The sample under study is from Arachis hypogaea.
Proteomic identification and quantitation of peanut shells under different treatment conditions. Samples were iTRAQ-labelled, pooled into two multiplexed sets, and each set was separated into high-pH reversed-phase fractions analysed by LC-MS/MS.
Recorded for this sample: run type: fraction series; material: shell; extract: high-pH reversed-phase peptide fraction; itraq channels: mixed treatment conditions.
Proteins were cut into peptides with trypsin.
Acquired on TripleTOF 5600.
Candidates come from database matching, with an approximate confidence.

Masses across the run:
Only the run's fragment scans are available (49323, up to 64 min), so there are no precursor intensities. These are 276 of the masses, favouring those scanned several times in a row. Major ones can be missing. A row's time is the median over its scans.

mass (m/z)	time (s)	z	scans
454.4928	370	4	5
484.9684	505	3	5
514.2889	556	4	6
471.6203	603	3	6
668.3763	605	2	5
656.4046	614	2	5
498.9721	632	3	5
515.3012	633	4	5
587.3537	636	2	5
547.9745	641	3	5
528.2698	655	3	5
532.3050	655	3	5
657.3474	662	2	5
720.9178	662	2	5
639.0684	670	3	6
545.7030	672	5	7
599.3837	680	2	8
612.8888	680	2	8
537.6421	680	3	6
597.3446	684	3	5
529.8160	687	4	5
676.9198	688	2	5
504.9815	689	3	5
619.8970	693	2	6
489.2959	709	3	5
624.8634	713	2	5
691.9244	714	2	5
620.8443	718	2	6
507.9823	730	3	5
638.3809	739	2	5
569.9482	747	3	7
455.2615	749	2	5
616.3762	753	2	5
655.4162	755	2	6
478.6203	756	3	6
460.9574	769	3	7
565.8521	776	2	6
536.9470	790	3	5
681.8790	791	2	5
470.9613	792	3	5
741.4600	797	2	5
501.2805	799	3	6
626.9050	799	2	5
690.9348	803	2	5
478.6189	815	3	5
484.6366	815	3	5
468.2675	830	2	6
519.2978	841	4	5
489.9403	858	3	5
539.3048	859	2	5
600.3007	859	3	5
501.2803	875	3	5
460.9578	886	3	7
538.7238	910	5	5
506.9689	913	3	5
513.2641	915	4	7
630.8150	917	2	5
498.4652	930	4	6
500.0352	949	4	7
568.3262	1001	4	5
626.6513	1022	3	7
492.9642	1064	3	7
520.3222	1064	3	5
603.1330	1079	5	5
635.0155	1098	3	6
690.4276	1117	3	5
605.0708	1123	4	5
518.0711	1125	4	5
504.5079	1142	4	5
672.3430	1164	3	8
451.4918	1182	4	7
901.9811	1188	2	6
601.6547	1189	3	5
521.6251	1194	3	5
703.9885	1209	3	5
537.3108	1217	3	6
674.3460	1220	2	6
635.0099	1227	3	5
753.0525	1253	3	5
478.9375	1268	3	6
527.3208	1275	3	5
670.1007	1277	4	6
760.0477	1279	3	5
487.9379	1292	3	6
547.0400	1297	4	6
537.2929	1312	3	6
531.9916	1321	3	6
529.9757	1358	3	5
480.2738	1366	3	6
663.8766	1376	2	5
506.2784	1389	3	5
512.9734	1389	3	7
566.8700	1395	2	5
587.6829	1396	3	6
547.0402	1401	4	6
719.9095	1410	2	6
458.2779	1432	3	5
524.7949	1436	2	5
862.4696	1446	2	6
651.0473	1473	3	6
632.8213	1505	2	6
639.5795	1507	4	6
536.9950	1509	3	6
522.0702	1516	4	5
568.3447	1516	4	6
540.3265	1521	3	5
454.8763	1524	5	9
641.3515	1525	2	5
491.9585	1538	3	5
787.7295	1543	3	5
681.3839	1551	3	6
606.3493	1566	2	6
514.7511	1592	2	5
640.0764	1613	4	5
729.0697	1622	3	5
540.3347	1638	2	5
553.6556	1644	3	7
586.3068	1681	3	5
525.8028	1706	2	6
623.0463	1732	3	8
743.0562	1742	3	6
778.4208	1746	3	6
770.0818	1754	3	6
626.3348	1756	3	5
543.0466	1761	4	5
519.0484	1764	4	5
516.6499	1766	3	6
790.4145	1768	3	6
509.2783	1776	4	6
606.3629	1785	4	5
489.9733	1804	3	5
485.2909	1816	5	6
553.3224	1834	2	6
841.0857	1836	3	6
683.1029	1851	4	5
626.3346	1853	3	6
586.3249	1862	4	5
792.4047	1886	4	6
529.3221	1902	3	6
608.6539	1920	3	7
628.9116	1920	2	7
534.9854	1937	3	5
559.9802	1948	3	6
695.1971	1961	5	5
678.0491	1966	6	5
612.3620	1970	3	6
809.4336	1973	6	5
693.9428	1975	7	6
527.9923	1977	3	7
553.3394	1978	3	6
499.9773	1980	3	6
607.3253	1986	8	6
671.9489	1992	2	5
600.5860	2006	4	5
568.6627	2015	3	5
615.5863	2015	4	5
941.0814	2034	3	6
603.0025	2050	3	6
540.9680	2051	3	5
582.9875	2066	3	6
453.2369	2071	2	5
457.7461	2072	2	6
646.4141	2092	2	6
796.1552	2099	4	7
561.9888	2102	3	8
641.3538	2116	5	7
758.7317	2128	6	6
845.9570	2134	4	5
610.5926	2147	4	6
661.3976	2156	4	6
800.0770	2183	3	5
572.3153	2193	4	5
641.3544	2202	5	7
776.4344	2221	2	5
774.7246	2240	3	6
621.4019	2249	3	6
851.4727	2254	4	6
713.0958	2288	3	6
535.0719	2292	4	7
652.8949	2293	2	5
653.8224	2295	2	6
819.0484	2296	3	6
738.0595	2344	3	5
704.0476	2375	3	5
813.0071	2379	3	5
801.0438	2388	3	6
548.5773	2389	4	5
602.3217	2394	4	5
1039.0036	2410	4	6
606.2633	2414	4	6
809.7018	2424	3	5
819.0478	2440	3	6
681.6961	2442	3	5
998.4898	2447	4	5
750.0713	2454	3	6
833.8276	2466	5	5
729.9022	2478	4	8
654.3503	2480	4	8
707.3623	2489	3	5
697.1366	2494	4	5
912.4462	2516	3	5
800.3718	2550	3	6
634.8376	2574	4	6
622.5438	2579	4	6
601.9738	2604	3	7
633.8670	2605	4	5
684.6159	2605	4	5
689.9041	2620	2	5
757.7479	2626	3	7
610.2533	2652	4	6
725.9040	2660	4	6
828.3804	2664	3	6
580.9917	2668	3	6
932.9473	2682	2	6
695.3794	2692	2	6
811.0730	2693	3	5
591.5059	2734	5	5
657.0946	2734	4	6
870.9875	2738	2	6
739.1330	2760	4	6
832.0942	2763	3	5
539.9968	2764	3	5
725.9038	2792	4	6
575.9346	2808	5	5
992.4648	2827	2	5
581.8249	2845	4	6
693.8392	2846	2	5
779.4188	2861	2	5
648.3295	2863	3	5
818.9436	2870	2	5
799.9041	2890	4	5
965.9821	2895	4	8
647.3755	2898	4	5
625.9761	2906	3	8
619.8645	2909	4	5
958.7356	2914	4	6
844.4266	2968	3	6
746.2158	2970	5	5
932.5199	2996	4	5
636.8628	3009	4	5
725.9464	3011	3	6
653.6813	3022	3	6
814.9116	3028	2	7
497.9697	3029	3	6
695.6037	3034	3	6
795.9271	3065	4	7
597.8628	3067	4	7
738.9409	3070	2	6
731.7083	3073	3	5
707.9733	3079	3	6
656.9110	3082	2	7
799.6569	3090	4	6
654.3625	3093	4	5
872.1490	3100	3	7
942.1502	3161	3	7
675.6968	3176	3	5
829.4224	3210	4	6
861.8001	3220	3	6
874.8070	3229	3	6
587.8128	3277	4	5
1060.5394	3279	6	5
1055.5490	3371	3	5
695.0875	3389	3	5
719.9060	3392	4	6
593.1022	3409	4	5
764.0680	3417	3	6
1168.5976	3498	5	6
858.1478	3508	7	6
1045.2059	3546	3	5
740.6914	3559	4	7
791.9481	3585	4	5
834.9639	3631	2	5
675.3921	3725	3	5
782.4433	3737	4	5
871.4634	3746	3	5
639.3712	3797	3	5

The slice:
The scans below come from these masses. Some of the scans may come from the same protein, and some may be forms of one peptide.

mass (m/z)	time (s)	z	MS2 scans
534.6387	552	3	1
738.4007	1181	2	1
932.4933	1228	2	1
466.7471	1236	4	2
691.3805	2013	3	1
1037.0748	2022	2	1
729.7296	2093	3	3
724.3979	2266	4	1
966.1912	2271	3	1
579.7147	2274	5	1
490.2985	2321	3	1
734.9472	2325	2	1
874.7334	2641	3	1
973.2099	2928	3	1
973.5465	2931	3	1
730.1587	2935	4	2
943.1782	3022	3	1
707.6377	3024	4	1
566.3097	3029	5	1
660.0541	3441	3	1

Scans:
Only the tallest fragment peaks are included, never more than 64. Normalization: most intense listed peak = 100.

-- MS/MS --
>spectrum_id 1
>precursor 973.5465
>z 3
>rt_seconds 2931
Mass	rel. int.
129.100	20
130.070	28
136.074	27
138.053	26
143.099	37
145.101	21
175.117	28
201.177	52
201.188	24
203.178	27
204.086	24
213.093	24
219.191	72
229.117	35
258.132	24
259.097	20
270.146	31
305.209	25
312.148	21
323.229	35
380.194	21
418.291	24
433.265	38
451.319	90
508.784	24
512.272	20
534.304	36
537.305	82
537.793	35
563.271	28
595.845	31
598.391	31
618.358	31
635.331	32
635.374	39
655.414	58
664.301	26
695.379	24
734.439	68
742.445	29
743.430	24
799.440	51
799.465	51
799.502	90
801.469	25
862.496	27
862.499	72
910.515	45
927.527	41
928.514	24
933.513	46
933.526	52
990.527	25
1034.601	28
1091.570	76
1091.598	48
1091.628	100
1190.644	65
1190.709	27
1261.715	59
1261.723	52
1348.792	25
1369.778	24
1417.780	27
Annotation: 433.265 [b1]; 451.319 [y1]; 598.391 [y2]; 635.374 [b3]; 655.414 [y3]; 734.439 [b4]; 742.445 [y4]; 799.465 [y5]; 862.496 [b5]; 910.515 [y6-NH3]; 927.527 [y6]; 933.513 [y16-H2O²⁺]; 933.526 [b6]; 1034.601 [b7]; 1091.598 [b8]; 1261.715 [b10]; 1369.778 [y10]; 1417.780 [b12-H2O]
First choice: [iTRAQ8plex]-QTTVQATGVASSLVETIQGSGFK[iTRAQ8plex] selected as M+1
Confidence: almost certain
From: Uncharacterized protein (Ahy_B05g075981, A0A444Z2E0)

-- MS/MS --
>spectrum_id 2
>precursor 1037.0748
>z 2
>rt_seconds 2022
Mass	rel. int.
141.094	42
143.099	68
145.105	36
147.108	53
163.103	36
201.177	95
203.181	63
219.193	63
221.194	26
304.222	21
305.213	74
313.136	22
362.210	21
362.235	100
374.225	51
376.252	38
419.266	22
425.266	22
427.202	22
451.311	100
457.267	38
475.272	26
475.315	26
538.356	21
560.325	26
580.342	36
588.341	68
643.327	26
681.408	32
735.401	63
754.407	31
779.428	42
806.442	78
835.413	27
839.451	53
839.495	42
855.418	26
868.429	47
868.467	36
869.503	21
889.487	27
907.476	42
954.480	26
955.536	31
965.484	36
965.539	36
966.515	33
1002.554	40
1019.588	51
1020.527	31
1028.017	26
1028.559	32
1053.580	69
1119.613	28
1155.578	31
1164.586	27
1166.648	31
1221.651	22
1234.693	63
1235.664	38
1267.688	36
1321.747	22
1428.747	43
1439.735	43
Annotation: 305.213 [whole tag]; 362.235 [b1]; 451.311 [y1]; 560.325 [a3]; 681.408 [y3]; 735.401 [b4]; 806.442 [b5]; 889.487 [b6-H2O]; 907.476 [b6]; 1002.554 [b7-H2O]; 1028.559 [prec-NH3²⁺]; 1053.580 [y7]; 1119.613 [b8]; 1166.648 [y8]; 1267.688 [y9]
First choice: [iTRAQ8plex]-GPEFATIVN[Deamidated]SATEK[iTRAQ8plex]
Confidence: highly likely
From: Triosephosphate isomerase (Ahy_B06g082725, A0A444YP41)

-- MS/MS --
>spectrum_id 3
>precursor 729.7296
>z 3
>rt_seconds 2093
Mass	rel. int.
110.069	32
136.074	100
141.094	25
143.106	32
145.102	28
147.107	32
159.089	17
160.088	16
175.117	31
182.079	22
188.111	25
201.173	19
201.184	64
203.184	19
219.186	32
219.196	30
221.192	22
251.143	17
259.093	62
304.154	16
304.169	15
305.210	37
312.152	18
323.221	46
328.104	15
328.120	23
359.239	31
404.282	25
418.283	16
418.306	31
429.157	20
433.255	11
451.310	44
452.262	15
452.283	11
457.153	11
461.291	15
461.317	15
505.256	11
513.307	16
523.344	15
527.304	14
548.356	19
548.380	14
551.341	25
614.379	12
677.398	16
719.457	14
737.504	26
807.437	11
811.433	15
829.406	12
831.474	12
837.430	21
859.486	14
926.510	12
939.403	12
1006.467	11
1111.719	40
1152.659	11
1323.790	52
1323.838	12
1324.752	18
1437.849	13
Annotation: 136.074 [imm Y]; 182.079 [y1]; 305.210 [whole tag]; 737.504 [b1]; 1111.719 [b4]; 1323.790 [b6]
First choice: [iTRAQ8plex]-K[iTRAQ8plex]FLNPDIPDDEIY
Confidence: less likely
From: ATP-dependent Clp protease proteolytic subunit (Ahy_Scaffold1g107334, A0A444WVF1), if the peptide is right

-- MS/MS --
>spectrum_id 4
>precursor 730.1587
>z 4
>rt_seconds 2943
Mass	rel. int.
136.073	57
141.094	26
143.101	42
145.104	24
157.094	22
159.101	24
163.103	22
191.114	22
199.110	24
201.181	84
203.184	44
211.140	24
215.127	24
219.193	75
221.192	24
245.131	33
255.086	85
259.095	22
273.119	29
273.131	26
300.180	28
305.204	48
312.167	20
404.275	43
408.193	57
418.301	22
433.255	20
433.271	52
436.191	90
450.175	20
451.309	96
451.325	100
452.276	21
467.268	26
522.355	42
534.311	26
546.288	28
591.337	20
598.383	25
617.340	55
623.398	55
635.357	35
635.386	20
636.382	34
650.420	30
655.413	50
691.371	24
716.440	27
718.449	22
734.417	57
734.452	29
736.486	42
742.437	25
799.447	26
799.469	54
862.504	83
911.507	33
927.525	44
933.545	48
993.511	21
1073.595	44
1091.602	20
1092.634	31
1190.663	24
Annotation: 273.119 [int. QGS]; 433.271 [b1]; 451.325 [y1]; 534.311 [b2]; 598.383 [y2]; 635.357 [b3]; 655.413 [y3]; 742.437 [y4]; 799.469 [y5]; 862.504 [b5]; 927.525 [y6]; 933.545 [b6]; 1073.595 [b8-H2O]; 1091.602 [b8]; 1190.663 [b9]
First choice: [iTRAQ8plex]-QTTVQATGVASSLVETIQGSGFK[iTRAQ8plex]
Confidence: almost certain
From: Uncharacterized protein (Ahy_B05g075981, A0A444Z2E0)

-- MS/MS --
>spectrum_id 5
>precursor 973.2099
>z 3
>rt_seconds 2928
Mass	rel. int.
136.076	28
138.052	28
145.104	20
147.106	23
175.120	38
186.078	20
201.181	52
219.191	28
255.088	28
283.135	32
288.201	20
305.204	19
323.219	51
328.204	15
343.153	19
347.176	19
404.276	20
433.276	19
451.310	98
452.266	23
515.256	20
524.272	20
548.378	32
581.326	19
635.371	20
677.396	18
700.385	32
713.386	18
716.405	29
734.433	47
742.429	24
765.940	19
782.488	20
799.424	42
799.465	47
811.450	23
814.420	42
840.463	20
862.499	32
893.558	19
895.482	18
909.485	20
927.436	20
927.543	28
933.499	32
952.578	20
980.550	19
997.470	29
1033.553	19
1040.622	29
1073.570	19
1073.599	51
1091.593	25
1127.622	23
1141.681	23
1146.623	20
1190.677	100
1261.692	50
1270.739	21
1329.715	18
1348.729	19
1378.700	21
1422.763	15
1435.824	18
The same neutral mass as scan 4, in a different charge state and at about the same time. Recurring here: scan 4's b1, b3, b5, b8, b9, y4 and y5.
Annotation: 328.204 [y3²⁺]; 433.276 [b1]; 451.310 [y1]; 635.371 [b3]; 734.433 [b4]; 742.429 [y4]; 799.465 [y5]; 862.499 [b5]; 933.499 [y16-H2O²⁺]; 1040.622 [y7]; 1073.599 [b8-H2O]; 1091.593 [b8]; 1190.677 [b9]; 1261.692 [b10]; 1348.729 [b11]
First choice: [iTRAQ8plex]-QTTVQATGVASSLVETIQGSGFK[iTRAQ8plex]
Confidence: almost certain
From: Uncharacterized protein (Ahy_B05g075981, A0A444Z2E0)

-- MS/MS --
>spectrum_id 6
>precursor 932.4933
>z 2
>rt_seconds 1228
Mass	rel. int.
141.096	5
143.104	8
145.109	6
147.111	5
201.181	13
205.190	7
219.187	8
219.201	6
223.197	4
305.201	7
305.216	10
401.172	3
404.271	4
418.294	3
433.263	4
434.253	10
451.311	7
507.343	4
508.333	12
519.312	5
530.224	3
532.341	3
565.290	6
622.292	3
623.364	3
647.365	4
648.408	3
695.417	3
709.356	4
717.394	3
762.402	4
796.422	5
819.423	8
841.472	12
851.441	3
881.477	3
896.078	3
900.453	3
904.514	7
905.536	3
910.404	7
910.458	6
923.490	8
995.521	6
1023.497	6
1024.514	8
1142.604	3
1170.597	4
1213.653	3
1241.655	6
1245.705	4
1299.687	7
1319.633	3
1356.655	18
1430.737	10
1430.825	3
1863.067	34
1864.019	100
Annotation: 434.253 [b1]; 451.311 [y1]; 508.333 [y2]; 565.290 [b2]; 623.364 [y3]; 709.356 [b4]; 841.472 [y5]; 923.490 [prec-H2O²⁺]; 1023.497 [b7]; 1170.597 [b8]; 1299.687 [y10]; 1356.655 [b10]; 1430.737 [y11]
First choice: [iTRAQ8plex]-EMSGSNIFADGK[iTRAQ8plex]
Confidence: almost certain
From: DUF4057 domain-containing protein (Ahy_A07g033531, A0A445C9H3)

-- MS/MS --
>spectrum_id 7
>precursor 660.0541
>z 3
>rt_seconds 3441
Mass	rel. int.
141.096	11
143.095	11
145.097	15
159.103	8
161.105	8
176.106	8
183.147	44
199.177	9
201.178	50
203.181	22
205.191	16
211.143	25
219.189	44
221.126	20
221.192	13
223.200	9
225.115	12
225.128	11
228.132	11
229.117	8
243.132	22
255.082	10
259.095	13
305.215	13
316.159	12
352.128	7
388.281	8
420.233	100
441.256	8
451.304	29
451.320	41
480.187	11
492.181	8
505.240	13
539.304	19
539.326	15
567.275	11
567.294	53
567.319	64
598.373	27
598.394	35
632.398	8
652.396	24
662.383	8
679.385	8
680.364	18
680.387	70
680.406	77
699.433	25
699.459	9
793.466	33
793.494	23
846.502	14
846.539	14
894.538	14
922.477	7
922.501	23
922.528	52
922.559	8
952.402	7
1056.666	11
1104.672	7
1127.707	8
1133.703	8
Annotation: 305.215 [whole tag]; 420.233 [b1]; 451.320 [y1]; 539.304 [a2]; 567.319 [b2]; 598.394 [y2]; 652.396 [a3]; 662.383 [b3-H2O]; 680.387 [b3]; 699.433 [y3]; 793.466 [b4]; 846.502 [y4]; 922.528 [b5]
First choice: [iTRAQ8plex]-DFLLEPLFTFK[iTRAQ8plex]
Confidence: almost certain
From: Alpha-L-arabinofuranosidase B arabinose-binding domain-containing protein (Ahy_B03g068278, A0A445A9K8)

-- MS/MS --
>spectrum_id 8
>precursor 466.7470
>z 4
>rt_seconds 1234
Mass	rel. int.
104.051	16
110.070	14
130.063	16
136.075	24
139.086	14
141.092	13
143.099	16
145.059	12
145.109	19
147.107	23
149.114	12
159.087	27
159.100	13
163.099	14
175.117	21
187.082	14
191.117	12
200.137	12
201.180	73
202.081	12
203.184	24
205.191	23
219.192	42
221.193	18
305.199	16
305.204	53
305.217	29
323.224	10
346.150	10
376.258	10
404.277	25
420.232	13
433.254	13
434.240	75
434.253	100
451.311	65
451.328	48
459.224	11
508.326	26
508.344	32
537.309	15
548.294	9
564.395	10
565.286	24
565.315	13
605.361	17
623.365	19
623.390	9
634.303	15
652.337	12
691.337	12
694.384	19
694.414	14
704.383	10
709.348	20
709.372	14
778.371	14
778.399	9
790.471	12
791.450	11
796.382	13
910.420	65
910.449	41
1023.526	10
Same neutral mass as scan 6, in a different charge state and at about the same time. The peaks in common include scan 6's b1, b2, b4, y1, y2 and y3.
Annotation: 104.051 [imm M]; 434.253 [b1]; 451.311 [y1]; 508.344 [y2]; 537.309 [a2]; 565.286 [b2]; 605.361 [y3-H2O]; 623.365 [y3]; 652.337 [b3]; 691.337 [b4-H2O]; 694.414 [y4]; 709.348 [b4]; 778.371 [b5-H2O]; 796.382 [b5]; 910.420 [b6]; 1023.526 [b7]
First choice: [iTRAQ8plex]-EMSGSNIFADGK[iTRAQ8plex]
Confidence: almost certain
From: DUF4057 domain-containing protein (Ahy_A07g033531, A0A445C9H3)

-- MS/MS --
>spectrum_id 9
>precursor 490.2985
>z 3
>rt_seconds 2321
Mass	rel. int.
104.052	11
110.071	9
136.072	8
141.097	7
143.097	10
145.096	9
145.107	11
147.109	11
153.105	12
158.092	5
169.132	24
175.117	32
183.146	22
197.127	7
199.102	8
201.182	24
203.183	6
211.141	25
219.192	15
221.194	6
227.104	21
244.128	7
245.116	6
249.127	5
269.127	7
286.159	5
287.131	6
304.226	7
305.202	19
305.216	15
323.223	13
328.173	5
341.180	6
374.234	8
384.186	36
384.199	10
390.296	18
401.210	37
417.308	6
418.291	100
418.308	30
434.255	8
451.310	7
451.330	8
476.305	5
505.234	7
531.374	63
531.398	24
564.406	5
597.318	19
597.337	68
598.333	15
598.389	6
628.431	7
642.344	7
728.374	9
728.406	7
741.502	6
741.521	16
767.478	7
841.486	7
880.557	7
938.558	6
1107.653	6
Annotation: 104.052 [imm M]; 158.092 [y1-NH3]; 169.132 [int. PV-CO]; 175.117 [y1]; 183.146 [int. IP-CO]; 197.127 [int. PV]; 211.141 [int. IP]; 287.131 [y2-NH3]; 384.186 [y3-NH3]; 390.296 [a1]; 401.210 [y3]; 418.291 [b1]; 531.374 [b2]; 597.337 [y5]; 628.431 [b3]; 728.374 [y6]; 741.521 [b4]
First choice: [iTRAQ8plex]-IIPLMPVPER
Confidence: almost certain
From: ATP-dependent Clp protease proteolytic subunit (Ahy_Scaffold1g107334, A0A444WVF1)

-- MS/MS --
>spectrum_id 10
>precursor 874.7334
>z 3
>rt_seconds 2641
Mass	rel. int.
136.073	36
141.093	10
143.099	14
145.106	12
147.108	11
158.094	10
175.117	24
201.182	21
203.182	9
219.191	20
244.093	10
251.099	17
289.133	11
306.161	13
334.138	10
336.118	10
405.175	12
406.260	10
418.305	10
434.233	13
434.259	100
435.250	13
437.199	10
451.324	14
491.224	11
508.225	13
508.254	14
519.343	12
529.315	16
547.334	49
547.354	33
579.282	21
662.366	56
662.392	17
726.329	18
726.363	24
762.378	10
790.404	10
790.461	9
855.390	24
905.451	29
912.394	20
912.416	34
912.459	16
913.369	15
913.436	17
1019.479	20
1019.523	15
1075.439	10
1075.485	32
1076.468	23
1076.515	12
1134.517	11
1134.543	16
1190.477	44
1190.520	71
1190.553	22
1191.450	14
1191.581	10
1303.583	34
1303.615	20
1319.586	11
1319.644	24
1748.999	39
Annotation: 136.073 [imm Y]; 158.094 [y1-NH3]; 175.117 [y1]; 244.093 [int. DQ]; 289.133 [y2-NH3]; 306.161 [y2]; 334.138 [int. GEF]; 336.118 [int. DYG]; 405.175 [int. GEFA]; 406.260 [a1]; 434.259 [b1]; 437.199 [y3]; 519.343 [a2]; 547.334 [b2]; 579.282 [y5]; 662.366 [b3]; 726.329 [y6]; 855.390 [y7]; 905.451 [b5]; 912.416 [y8]; 1019.479 [b6]; 1075.485 [y9]; 1134.517 [b7]; 1190.477 [y10]; 1303.583 [y11]; 1319.586 [b9]
First choice: [iTRAQ8plex]-EIDQDNDGQIDYGEFAAMMR
Confidence: almost certain
From: non-specific serine/threonine protein kinase (Ahy_A03g012312, A0A445DT14)

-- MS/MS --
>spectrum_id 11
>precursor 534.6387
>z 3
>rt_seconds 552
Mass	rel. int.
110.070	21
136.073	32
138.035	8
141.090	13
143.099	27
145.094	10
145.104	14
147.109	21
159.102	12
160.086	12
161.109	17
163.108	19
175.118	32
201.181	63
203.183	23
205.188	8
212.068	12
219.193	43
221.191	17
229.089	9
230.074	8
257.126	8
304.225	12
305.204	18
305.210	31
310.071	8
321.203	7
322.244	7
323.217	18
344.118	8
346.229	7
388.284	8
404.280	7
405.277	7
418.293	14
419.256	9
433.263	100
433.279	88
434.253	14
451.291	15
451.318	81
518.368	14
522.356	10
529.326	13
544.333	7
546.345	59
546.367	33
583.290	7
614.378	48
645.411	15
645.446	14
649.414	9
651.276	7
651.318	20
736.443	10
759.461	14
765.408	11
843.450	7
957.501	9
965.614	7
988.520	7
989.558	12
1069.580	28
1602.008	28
Annotation: 136.073 [imm Y]; 305.210 [whole tag]; 344.118 [int. NND]; 405.277 [a1]; 433.279 [b1]; 451.318 [y1]; 518.368 [a2]; 529.326 [b2-NH3]; 546.345 [b2]; 614.378 [y2]; 645.411 [b3]; 759.461 [b4]; 843.450 [y4]; 957.501 [y5]; 988.520 [b6]
First choice: [iTRAQ8plex]-QLVNNDYK[iTRAQ8plex]
Confidence: almost certain
From: Serpin domain-containing protein (Ahy_A08g037862, A0A445BS04)

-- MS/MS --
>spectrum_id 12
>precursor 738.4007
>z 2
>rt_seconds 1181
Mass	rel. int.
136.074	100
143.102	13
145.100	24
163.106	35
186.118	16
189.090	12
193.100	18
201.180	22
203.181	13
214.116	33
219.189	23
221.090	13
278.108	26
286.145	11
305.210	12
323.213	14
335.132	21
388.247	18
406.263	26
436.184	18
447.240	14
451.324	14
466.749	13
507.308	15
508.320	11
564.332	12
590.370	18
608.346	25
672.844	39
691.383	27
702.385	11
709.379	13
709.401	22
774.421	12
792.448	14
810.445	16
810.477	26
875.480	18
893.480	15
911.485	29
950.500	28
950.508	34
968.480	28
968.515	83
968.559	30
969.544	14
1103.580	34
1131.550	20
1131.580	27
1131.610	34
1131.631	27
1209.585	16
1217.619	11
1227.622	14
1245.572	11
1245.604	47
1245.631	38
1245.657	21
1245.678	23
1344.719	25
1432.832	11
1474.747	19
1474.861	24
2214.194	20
Annotation: 136.074 [imm Y]; 305.210 [whole tag]; 335.132 [int. GYN]; 406.263 [b1]; 436.184 [int. TGYN]; 507.308 [b2]; 608.346 [b3]; 691.383 [b4-H2O]; 709.401 [b4]; 792.448 [b5-H2O]; 810.445 [b5]; 893.480 [b6-H2O]; 911.485 [b6]; 950.508 [b7-H2O]; 968.515 [b7]; 1103.580 [a8]; 1131.580 [b8]; 1217.619 [a9]; 1227.622 [b9-H2O]; 1245.631 [b9]; 1344.719 [b10]
First choice: [iTRAQ8plex]-TTTTTTGYNVI
Confidence: almost certain
From: PRA1 family protein (Ahy_A06g026388, A0A444YGJ0)

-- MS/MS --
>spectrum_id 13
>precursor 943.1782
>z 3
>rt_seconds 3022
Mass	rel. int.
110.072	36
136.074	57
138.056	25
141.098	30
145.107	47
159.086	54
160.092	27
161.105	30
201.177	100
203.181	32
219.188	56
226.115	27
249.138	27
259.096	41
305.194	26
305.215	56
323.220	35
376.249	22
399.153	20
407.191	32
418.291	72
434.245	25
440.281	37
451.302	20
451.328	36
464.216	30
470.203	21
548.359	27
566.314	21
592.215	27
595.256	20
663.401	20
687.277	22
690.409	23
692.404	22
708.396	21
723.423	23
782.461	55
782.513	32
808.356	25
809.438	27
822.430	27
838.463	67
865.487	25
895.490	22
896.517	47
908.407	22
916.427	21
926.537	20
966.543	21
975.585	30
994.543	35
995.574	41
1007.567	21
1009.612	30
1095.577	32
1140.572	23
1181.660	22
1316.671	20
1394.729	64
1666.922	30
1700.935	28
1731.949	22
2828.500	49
Annotation: 110.072 [imm H]; 305.215 [whole tag]; 418.291 [b1]; 708.396 [y10-H2O²⁺]; 723.423 [b4]; 782.461 [y4]; 838.463 [b5]; 895.490 [b6]; 896.517 [y5]; 994.543 [b7]; 1009.612 [y6]; 1394.729 [b10]
First choice: [iTRAQ8plex]-LSFADGVWVDHSLSLNPSFK[iTRAQ8plex]
Confidence: highly likely
From: Serpin domain-containing protein (Ahy_A08g037862, A0A445BS04)

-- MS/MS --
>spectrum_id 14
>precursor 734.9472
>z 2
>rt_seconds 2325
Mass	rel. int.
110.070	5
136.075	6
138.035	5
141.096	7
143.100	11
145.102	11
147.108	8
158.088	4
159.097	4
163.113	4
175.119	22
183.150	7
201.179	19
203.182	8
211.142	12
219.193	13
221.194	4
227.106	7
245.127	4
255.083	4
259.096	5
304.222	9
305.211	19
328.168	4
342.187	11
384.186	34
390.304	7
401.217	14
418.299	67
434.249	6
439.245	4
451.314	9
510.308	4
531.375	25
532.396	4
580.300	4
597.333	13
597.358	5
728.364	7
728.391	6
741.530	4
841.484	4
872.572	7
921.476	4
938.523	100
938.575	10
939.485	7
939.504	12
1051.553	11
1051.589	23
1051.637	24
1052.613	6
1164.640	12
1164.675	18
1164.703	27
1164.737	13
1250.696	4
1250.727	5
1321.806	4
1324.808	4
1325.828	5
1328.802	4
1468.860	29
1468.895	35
The same neutral mass as scan 9, in a different charge state and at about the same time. The peaks in common include scan 9's b1, b2, b4, y1, y3, y5 and y6.
Annotation: 175.119 [y1]; 305.211 [whole tag]; 328.168 [int. MPV]; 342.187 [int. PLM]; 384.186 [y3-NH3]; 390.304 [a1]; 401.217 [y3]; 418.299 [b1]; 531.375 [b2]; 580.300 [y5-NH3]; 597.333 [y5]; 728.364 [y6]; 741.530 [b4]; 872.572 [b5]; 921.476 [y8-NH3]; 938.523 [y8]; 1051.589 [y9]; 1468.895 [prec]
First choice: [iTRAQ8plex]-IIPLMPVPER
Confidence: almost certain
From: ATP-dependent Clp protease proteolytic subunit (Ahy_Scaffold1g107334, A0A444WVF1)

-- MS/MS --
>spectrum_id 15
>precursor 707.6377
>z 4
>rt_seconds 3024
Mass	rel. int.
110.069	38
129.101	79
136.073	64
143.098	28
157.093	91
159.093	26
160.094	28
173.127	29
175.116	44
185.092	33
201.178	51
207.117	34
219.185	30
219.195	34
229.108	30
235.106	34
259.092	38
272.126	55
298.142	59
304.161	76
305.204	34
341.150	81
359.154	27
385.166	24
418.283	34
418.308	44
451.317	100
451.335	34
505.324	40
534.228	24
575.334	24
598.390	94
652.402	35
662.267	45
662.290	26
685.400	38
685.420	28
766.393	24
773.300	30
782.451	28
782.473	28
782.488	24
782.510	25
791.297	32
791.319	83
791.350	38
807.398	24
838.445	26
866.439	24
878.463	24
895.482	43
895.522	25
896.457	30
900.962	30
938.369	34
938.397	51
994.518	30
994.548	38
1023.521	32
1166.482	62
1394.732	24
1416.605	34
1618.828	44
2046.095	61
The same neutral mass as scan 13, in a different charge state and at about the same time. Recurring here: that scan's b5, b6, b7, b10 and y4.
Annotation: 110.069 [imm H]; 159.093 [imm W]; 272.126 [int. DGV]; 451.317 [y1]; 505.324 [b2]; 598.390 [y2]; 652.402 [b3]; 685.420 [y3]; 766.393 [b11²⁺]; 782.473 [y4]; 838.445 [b5]; 866.439 [b13²⁺]; 895.482 [b6]; 900.962 [b14-H2O²⁺]; 994.548 [b7]; 1023.521 [b16²⁺]; 1394.732 [b10]; 1618.828 [b12]; 2046.095 [b16]
First choice: [iTRAQ8plex]-LSFADGVWVDHSLSLNPSFK[iTRAQ8plex]
Confidence: almost certain
From: Serpin domain-containing protein (Ahy_A08g037862, A0A445BS04)

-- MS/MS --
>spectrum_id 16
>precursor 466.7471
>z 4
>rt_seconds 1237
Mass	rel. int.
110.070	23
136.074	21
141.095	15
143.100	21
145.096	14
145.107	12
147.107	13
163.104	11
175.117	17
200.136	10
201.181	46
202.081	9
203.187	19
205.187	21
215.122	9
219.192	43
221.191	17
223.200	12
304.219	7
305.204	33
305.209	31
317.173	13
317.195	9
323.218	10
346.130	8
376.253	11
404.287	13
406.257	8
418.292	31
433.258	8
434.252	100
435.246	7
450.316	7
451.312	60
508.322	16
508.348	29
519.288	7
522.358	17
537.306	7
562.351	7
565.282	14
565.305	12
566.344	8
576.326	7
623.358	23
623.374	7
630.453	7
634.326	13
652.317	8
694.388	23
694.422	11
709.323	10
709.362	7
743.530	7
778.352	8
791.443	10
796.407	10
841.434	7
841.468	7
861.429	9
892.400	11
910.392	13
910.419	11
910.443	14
Same precursor as scan 8 and at about the same time. Shared peaks include that scan's b1, b4, b6, y1, y2 and y3.
Annotation: 305.209 [whole tag]; 406.257 [a1]; 434.252 [b1]; 451.312 [y1]; 508.348 [y2]; 537.306 [a2]; 565.305 [b2]; 623.374 [y3]; 634.326 [b3-H2O]; 652.317 [b3]; 709.362 [b4]; 841.468 [y5]; 892.400 [b6-H2O]; 910.419 [b6]
First choice: [iTRAQ8plex]-EMSGSNIFADGK[iTRAQ8plex]
Confidence: almost certain
From: DUF4057 domain-containing protein (Ahy_A07g033531, A0A445C9H3)

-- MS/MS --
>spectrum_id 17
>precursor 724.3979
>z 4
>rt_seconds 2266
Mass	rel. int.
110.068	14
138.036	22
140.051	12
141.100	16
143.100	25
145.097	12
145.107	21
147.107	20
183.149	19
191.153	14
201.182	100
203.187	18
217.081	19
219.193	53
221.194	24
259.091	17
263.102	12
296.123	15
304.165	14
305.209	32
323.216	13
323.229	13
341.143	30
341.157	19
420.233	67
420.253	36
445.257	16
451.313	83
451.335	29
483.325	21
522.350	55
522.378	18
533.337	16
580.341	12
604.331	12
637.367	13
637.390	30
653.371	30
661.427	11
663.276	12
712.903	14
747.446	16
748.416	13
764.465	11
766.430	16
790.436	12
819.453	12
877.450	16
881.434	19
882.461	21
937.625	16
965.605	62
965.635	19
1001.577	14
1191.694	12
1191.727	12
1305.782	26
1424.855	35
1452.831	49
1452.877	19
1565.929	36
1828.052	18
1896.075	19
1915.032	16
Annotation: 420.233 [b1]; 451.313 [y1]; 483.325 [b3²⁺]; 522.350 [y2]; 533.337 [b2]; 637.390 [y3]; 748.416 [y4-H2O]; 766.430 [y4]; 937.625 [a3]; 965.635 [b3]; 1191.727 [b5]; 1305.782 [b6]; 1424.855 [a7]; 1452.831 [b7]; 1565.929 [b8]; 1828.052 [b10]; 1915.032 [b11]
First choice: [iTRAQ8plex]-DLK[iTRAQ8plex]PENFLFDSVDEDAK[iTRAQ8plex]
Confidence: almost certain
From: non-specific serine/threonine protein kinase (Ahy_A03g012312, A0A445DT14)

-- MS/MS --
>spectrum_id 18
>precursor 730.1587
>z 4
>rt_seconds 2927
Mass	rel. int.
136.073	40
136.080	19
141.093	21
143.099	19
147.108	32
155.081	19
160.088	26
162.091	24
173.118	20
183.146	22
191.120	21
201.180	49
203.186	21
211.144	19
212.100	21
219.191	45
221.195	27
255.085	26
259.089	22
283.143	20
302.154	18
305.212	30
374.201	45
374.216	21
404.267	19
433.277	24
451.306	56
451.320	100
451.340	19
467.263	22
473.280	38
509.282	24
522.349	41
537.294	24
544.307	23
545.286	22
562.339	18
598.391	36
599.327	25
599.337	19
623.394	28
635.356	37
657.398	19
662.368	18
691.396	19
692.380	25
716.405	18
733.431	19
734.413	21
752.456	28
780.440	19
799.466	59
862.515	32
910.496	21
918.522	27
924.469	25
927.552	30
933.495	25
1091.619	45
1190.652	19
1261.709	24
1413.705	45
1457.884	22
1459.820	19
Same precursor as scan 4 and at about the same time. Recurring here: scan 4's b1, b3, b8, b9, y1, y2 and y5.
Annotation: 305.212 [whole tag]; 433.277 [b1]; 451.320 [y1]; 598.391 [y2]; 635.356 [b3]; 799.466 [y5]; 910.496 [y6-NH3]; 1091.619 [b8]; 1190.652 [b9]; 1261.709 [b10]
First choice: [iTRAQ8plex]-QTTVQATGVASSLVETIQGSGFK[iTRAQ8plex]
Confidence: highly likely
From: Uncharacterized protein (Ahy_B05g075981, A0A444Z2E0)

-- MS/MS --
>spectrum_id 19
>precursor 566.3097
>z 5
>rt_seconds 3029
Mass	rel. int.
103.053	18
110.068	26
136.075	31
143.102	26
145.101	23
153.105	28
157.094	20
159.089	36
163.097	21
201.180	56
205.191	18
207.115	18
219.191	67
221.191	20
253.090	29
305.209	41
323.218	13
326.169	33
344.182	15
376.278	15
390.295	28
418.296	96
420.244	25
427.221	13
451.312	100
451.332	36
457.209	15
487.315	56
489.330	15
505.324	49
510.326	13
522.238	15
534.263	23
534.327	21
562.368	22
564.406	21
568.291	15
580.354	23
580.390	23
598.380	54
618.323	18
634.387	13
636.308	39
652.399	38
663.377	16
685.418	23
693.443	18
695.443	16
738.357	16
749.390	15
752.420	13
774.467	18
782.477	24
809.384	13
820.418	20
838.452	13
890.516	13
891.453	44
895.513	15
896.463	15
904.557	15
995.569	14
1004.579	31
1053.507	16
The same neutral mass as scan 13, at another charge and at about the same time. The peaks in common include scan 13's b1, b5 and y4.
Annotation: 110.068 [imm H]; 159.089 [imm W]; 305.209 [whole tag]; 390.295 [a1]; 418.296 [b1]; 451.312 [y1]; 487.315 [b2-H2O]; 505.324 [b2]; 598.380 [y2]; 634.387 [b3-H2O]; 652.399 [b3]; 685.418 [y3]; 782.477 [y4]; 838.452 [b5]
First choice: [iTRAQ8plex]-LSFADGVWVDHSLSLNPSFK[iTRAQ8plex]
Confidence: highly likely
From: Serpin domain-containing protein (Ahy_A08g037862, A0A445BS04)

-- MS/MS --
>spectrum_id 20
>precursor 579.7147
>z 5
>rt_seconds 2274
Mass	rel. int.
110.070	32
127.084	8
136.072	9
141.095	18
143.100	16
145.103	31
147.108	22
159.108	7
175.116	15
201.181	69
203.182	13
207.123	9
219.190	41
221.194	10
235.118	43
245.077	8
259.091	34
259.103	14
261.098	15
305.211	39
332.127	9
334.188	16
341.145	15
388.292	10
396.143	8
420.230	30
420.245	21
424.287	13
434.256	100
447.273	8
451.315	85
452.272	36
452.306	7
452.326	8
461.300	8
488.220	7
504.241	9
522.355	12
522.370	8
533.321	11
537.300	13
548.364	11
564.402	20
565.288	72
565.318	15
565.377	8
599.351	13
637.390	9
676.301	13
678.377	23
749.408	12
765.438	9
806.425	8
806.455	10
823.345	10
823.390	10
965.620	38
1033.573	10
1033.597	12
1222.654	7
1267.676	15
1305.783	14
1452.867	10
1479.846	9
The same neutral mass as scan 17, in a different charge state and at about the same time. Recurring here: that scan's b3, b6, y1, y2 and y3.
Annotation: 305.211 [whole tag]; 420.245 [b1]; 451.315 [y1]; 522.355 [y2]; 533.321 [b2]; 637.390 [y3]; 749.408 [y4-NH3]; 965.620 [b3]; 1305.783 [b6]
First choice: [iTRAQ8plex]-DLK[iTRAQ8plex]PENFLFDSVDEDAK[iTRAQ8plex]
Confidence: highly likely
From: non-specific serine/threonine protein kinase (Ahy_A03g012312, A0A445DT14)

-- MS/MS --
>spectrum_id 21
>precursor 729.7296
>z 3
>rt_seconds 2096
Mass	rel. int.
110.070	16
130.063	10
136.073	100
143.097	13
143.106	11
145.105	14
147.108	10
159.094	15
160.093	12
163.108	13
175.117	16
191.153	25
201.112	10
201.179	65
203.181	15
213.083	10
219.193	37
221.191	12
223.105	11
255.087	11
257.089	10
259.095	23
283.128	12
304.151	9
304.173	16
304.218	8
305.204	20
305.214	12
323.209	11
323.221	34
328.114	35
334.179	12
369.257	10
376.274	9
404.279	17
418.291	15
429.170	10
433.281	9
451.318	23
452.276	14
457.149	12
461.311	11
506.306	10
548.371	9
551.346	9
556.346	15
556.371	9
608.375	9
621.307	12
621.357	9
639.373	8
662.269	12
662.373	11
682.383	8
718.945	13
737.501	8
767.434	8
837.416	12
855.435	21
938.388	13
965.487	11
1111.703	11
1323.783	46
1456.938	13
Annotation: no assignments
First choice: unassigned

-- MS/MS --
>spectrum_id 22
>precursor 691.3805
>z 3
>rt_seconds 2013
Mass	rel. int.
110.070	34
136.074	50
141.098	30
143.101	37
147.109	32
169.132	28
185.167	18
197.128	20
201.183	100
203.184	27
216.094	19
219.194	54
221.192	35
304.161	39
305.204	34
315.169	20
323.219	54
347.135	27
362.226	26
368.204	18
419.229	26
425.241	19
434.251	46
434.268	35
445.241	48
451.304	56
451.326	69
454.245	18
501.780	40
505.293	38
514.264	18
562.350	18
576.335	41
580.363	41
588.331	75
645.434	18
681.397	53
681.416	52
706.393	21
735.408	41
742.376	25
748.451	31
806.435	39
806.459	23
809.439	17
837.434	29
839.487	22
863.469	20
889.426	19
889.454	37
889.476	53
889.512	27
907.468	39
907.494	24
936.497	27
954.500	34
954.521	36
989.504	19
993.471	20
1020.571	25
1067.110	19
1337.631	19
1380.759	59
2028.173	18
Relative to scan 2, this peptide measures about 1.02 Da lighter. The peaks in common include that scan's b4, b5, b6 and y3.
Annotation: 451.326 [y1]; 562.350 [y2-H2O]; 580.363 [y2]; 588.331 [b3]; 681.416 [y3]; 735.408 [b4]; 806.435 [b5]; 839.487 [y5]; 889.476 [b6-H2O]; 907.494 [b6]; 936.497 [y6-NH3]; 1020.571 [b7]
First choice: [iTRAQ8plex]-GPEFATIVNSATEK[iTRAQ8plex]
Confidence: almost certain
From: Triosephosphate isomerase (Ahy_B06g082725, A0A444YP41)

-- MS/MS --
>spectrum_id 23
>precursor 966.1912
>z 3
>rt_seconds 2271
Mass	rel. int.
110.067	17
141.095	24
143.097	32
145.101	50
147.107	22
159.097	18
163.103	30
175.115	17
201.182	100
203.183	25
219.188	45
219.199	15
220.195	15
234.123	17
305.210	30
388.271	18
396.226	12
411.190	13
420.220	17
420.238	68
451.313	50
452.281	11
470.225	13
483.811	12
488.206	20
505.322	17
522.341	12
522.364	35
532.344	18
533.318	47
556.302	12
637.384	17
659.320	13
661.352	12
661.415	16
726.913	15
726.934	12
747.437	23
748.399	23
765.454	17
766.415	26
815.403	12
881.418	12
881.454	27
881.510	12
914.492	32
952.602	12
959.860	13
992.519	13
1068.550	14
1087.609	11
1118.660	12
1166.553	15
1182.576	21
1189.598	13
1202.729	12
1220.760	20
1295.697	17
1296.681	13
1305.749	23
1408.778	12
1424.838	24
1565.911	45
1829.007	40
Annotation: 305.210 [whole tag]; 420.238 [b1]; 451.313 [y1]; 505.322 [a2]; 522.364 [y2]; 533.318 [b2]; 637.384 [y3]; 726.913 [b7²⁺]; 748.399 [y4-H2O]; 766.415 [y4]; 881.454 [y5]; 914.492 [b10²⁺]; 959.860 [prec-NH3³⁺]; 1182.576 [y8]; 1305.749 [b6]; 1565.911 [b8]
First choice: [iTRAQ8plex]-DLK[iTRAQ8plex]PENFLFDSVDEDAK[iTRAQ8plex] selected as M+2
Confidence: almost certain
From: non-specific serine/threonine protein kinase (Ahy_A03g012312, A0A445DT14)

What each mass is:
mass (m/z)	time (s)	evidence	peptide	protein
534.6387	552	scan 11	[iTRAQ8plex]-QLVNNDYK[iTRAQ8plex]	Serpin domain-containing protein (A0A445BS04)
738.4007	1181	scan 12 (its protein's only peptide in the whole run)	[iTRAQ8plex]-TTTTTTGYNVI	PRA1 family protein (A0A444YGJ0) (rests on one peptide)
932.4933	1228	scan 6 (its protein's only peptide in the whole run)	[iTRAQ8plex]-EMSGSNIFADGK[iTRAQ8plex]	DUF4057 domain-containing protein (A0A445C9H3) (rests on one peptide)
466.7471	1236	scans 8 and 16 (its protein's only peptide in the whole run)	[iTRAQ8plex]-EMSGSNIFADGK[iTRAQ8plex]	DUF4057 domain-containing protein (A0A445C9H3) (rests on one peptide)
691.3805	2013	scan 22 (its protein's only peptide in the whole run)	[iTRAQ8plex]-GPEFATIVNSATEK[iTRAQ8plex]	Triosephosphate isomerase (A0A444YP41) (rests on one peptide)
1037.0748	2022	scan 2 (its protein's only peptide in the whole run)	[iTRAQ8plex]-GPEFATIVN[Deamidated]SATEK[iTRAQ8plex]	Triosephosphate isomerase (A0A444YP41) (rests on one peptide)
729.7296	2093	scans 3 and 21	[iTRAQ8plex]-K[iTRAQ8plex]FLNPDIPDDEIY (only a guess)	ATP-dependent Clp protease proteolytic subunit (A0A444WVF1), if the peptide is right
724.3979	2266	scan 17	[iTRAQ8plex]-DLK[iTRAQ8plex]PENFLFDSVDEDAK[iTRAQ8plex]	non-specific serine/threonine protein kinase (A0A445DT14)
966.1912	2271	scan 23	[iTRAQ8plex]-DLK[iTRAQ8plex]PENFLFDSVDEDAK[iTRAQ8plex] selected as M+2	non-specific serine/threonine protein kinase (A0A445DT14)
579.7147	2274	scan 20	[iTRAQ8plex]-DLK[iTRAQ8plex]PENFLFDSVDEDAK[iTRAQ8plex]	non-specific serine/threonine protein kinase (A0A445DT14)
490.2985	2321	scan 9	[iTRAQ8plex]-IIPLMPVPER	ATP-dependent Clp protease proteolytic subunit (A0A444WVF1)
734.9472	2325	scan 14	[iTRAQ8plex]-IIPLMPVPER	ATP-dependent Clp protease proteolytic subunit (A0A444WVF1)
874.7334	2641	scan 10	[iTRAQ8plex]-EIDQDNDGQIDYGEFAAMMR	non-specific serine/threonine protein kinase (A0A445DT14)
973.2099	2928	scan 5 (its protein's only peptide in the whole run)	[iTRAQ8plex]-QTTVQATGVASSLVETIQGSGFK[iTRAQ8plex]	Uncharacterized protein (A0A444Z2E0) (rests on one peptide)
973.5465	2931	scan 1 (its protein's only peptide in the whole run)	[iTRAQ8plex]-QTTVQATGVASSLVETIQGSGFK[iTRAQ8plex] selected as M+1	Uncharacterized protein (A0A444Z2E0) (rests on one peptide)
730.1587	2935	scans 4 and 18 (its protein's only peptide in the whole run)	[iTRAQ8plex]-QTTVQATGVASSLVETIQGSGFK[iTRAQ8plex]	Uncharacterized protein (A0A444Z2E0) (rests on one peptide)
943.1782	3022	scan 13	[iTRAQ8plex]-LSFADGVWVDHSLSLNPSFK[iTRAQ8plex]	Serpin domain-containing protein (A0A445BS04)
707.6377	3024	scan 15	[iTRAQ8plex]-LSFADGVWVDHSLSLNPSFK[iTRAQ8plex]	Serpin domain-containing protein (A0A445BS04)
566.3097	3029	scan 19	[iTRAQ8plex]-LSFADGVWVDHSLSLNPSFK[iTRAQ8plex]	Serpin domain-containing protein (A0A445BS04)
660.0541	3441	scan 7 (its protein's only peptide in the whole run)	[iTRAQ8plex]-DFLLEPLFTFK[iTRAQ8plex]	Alpha-L-arabinofuranosidase B arabinose-binding domain-containing protein (A0A445A9K8) (rests on one peptide)

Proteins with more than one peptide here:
- Scans 10, 17, 20 and 23: 2 peptides of non-specific serine/threonine protein kinase (Ahy_A03g012312, A0A445DT14). These scans cover residues 152-168 and 446-465 of its 501 residues.
- Scans 11, 13, 15 and 19: 2 peptides of Serpin domain-containing protein (Ahy_A08g037862, A0A445BS04). These scans cover residues 92-119 of its 389 residues.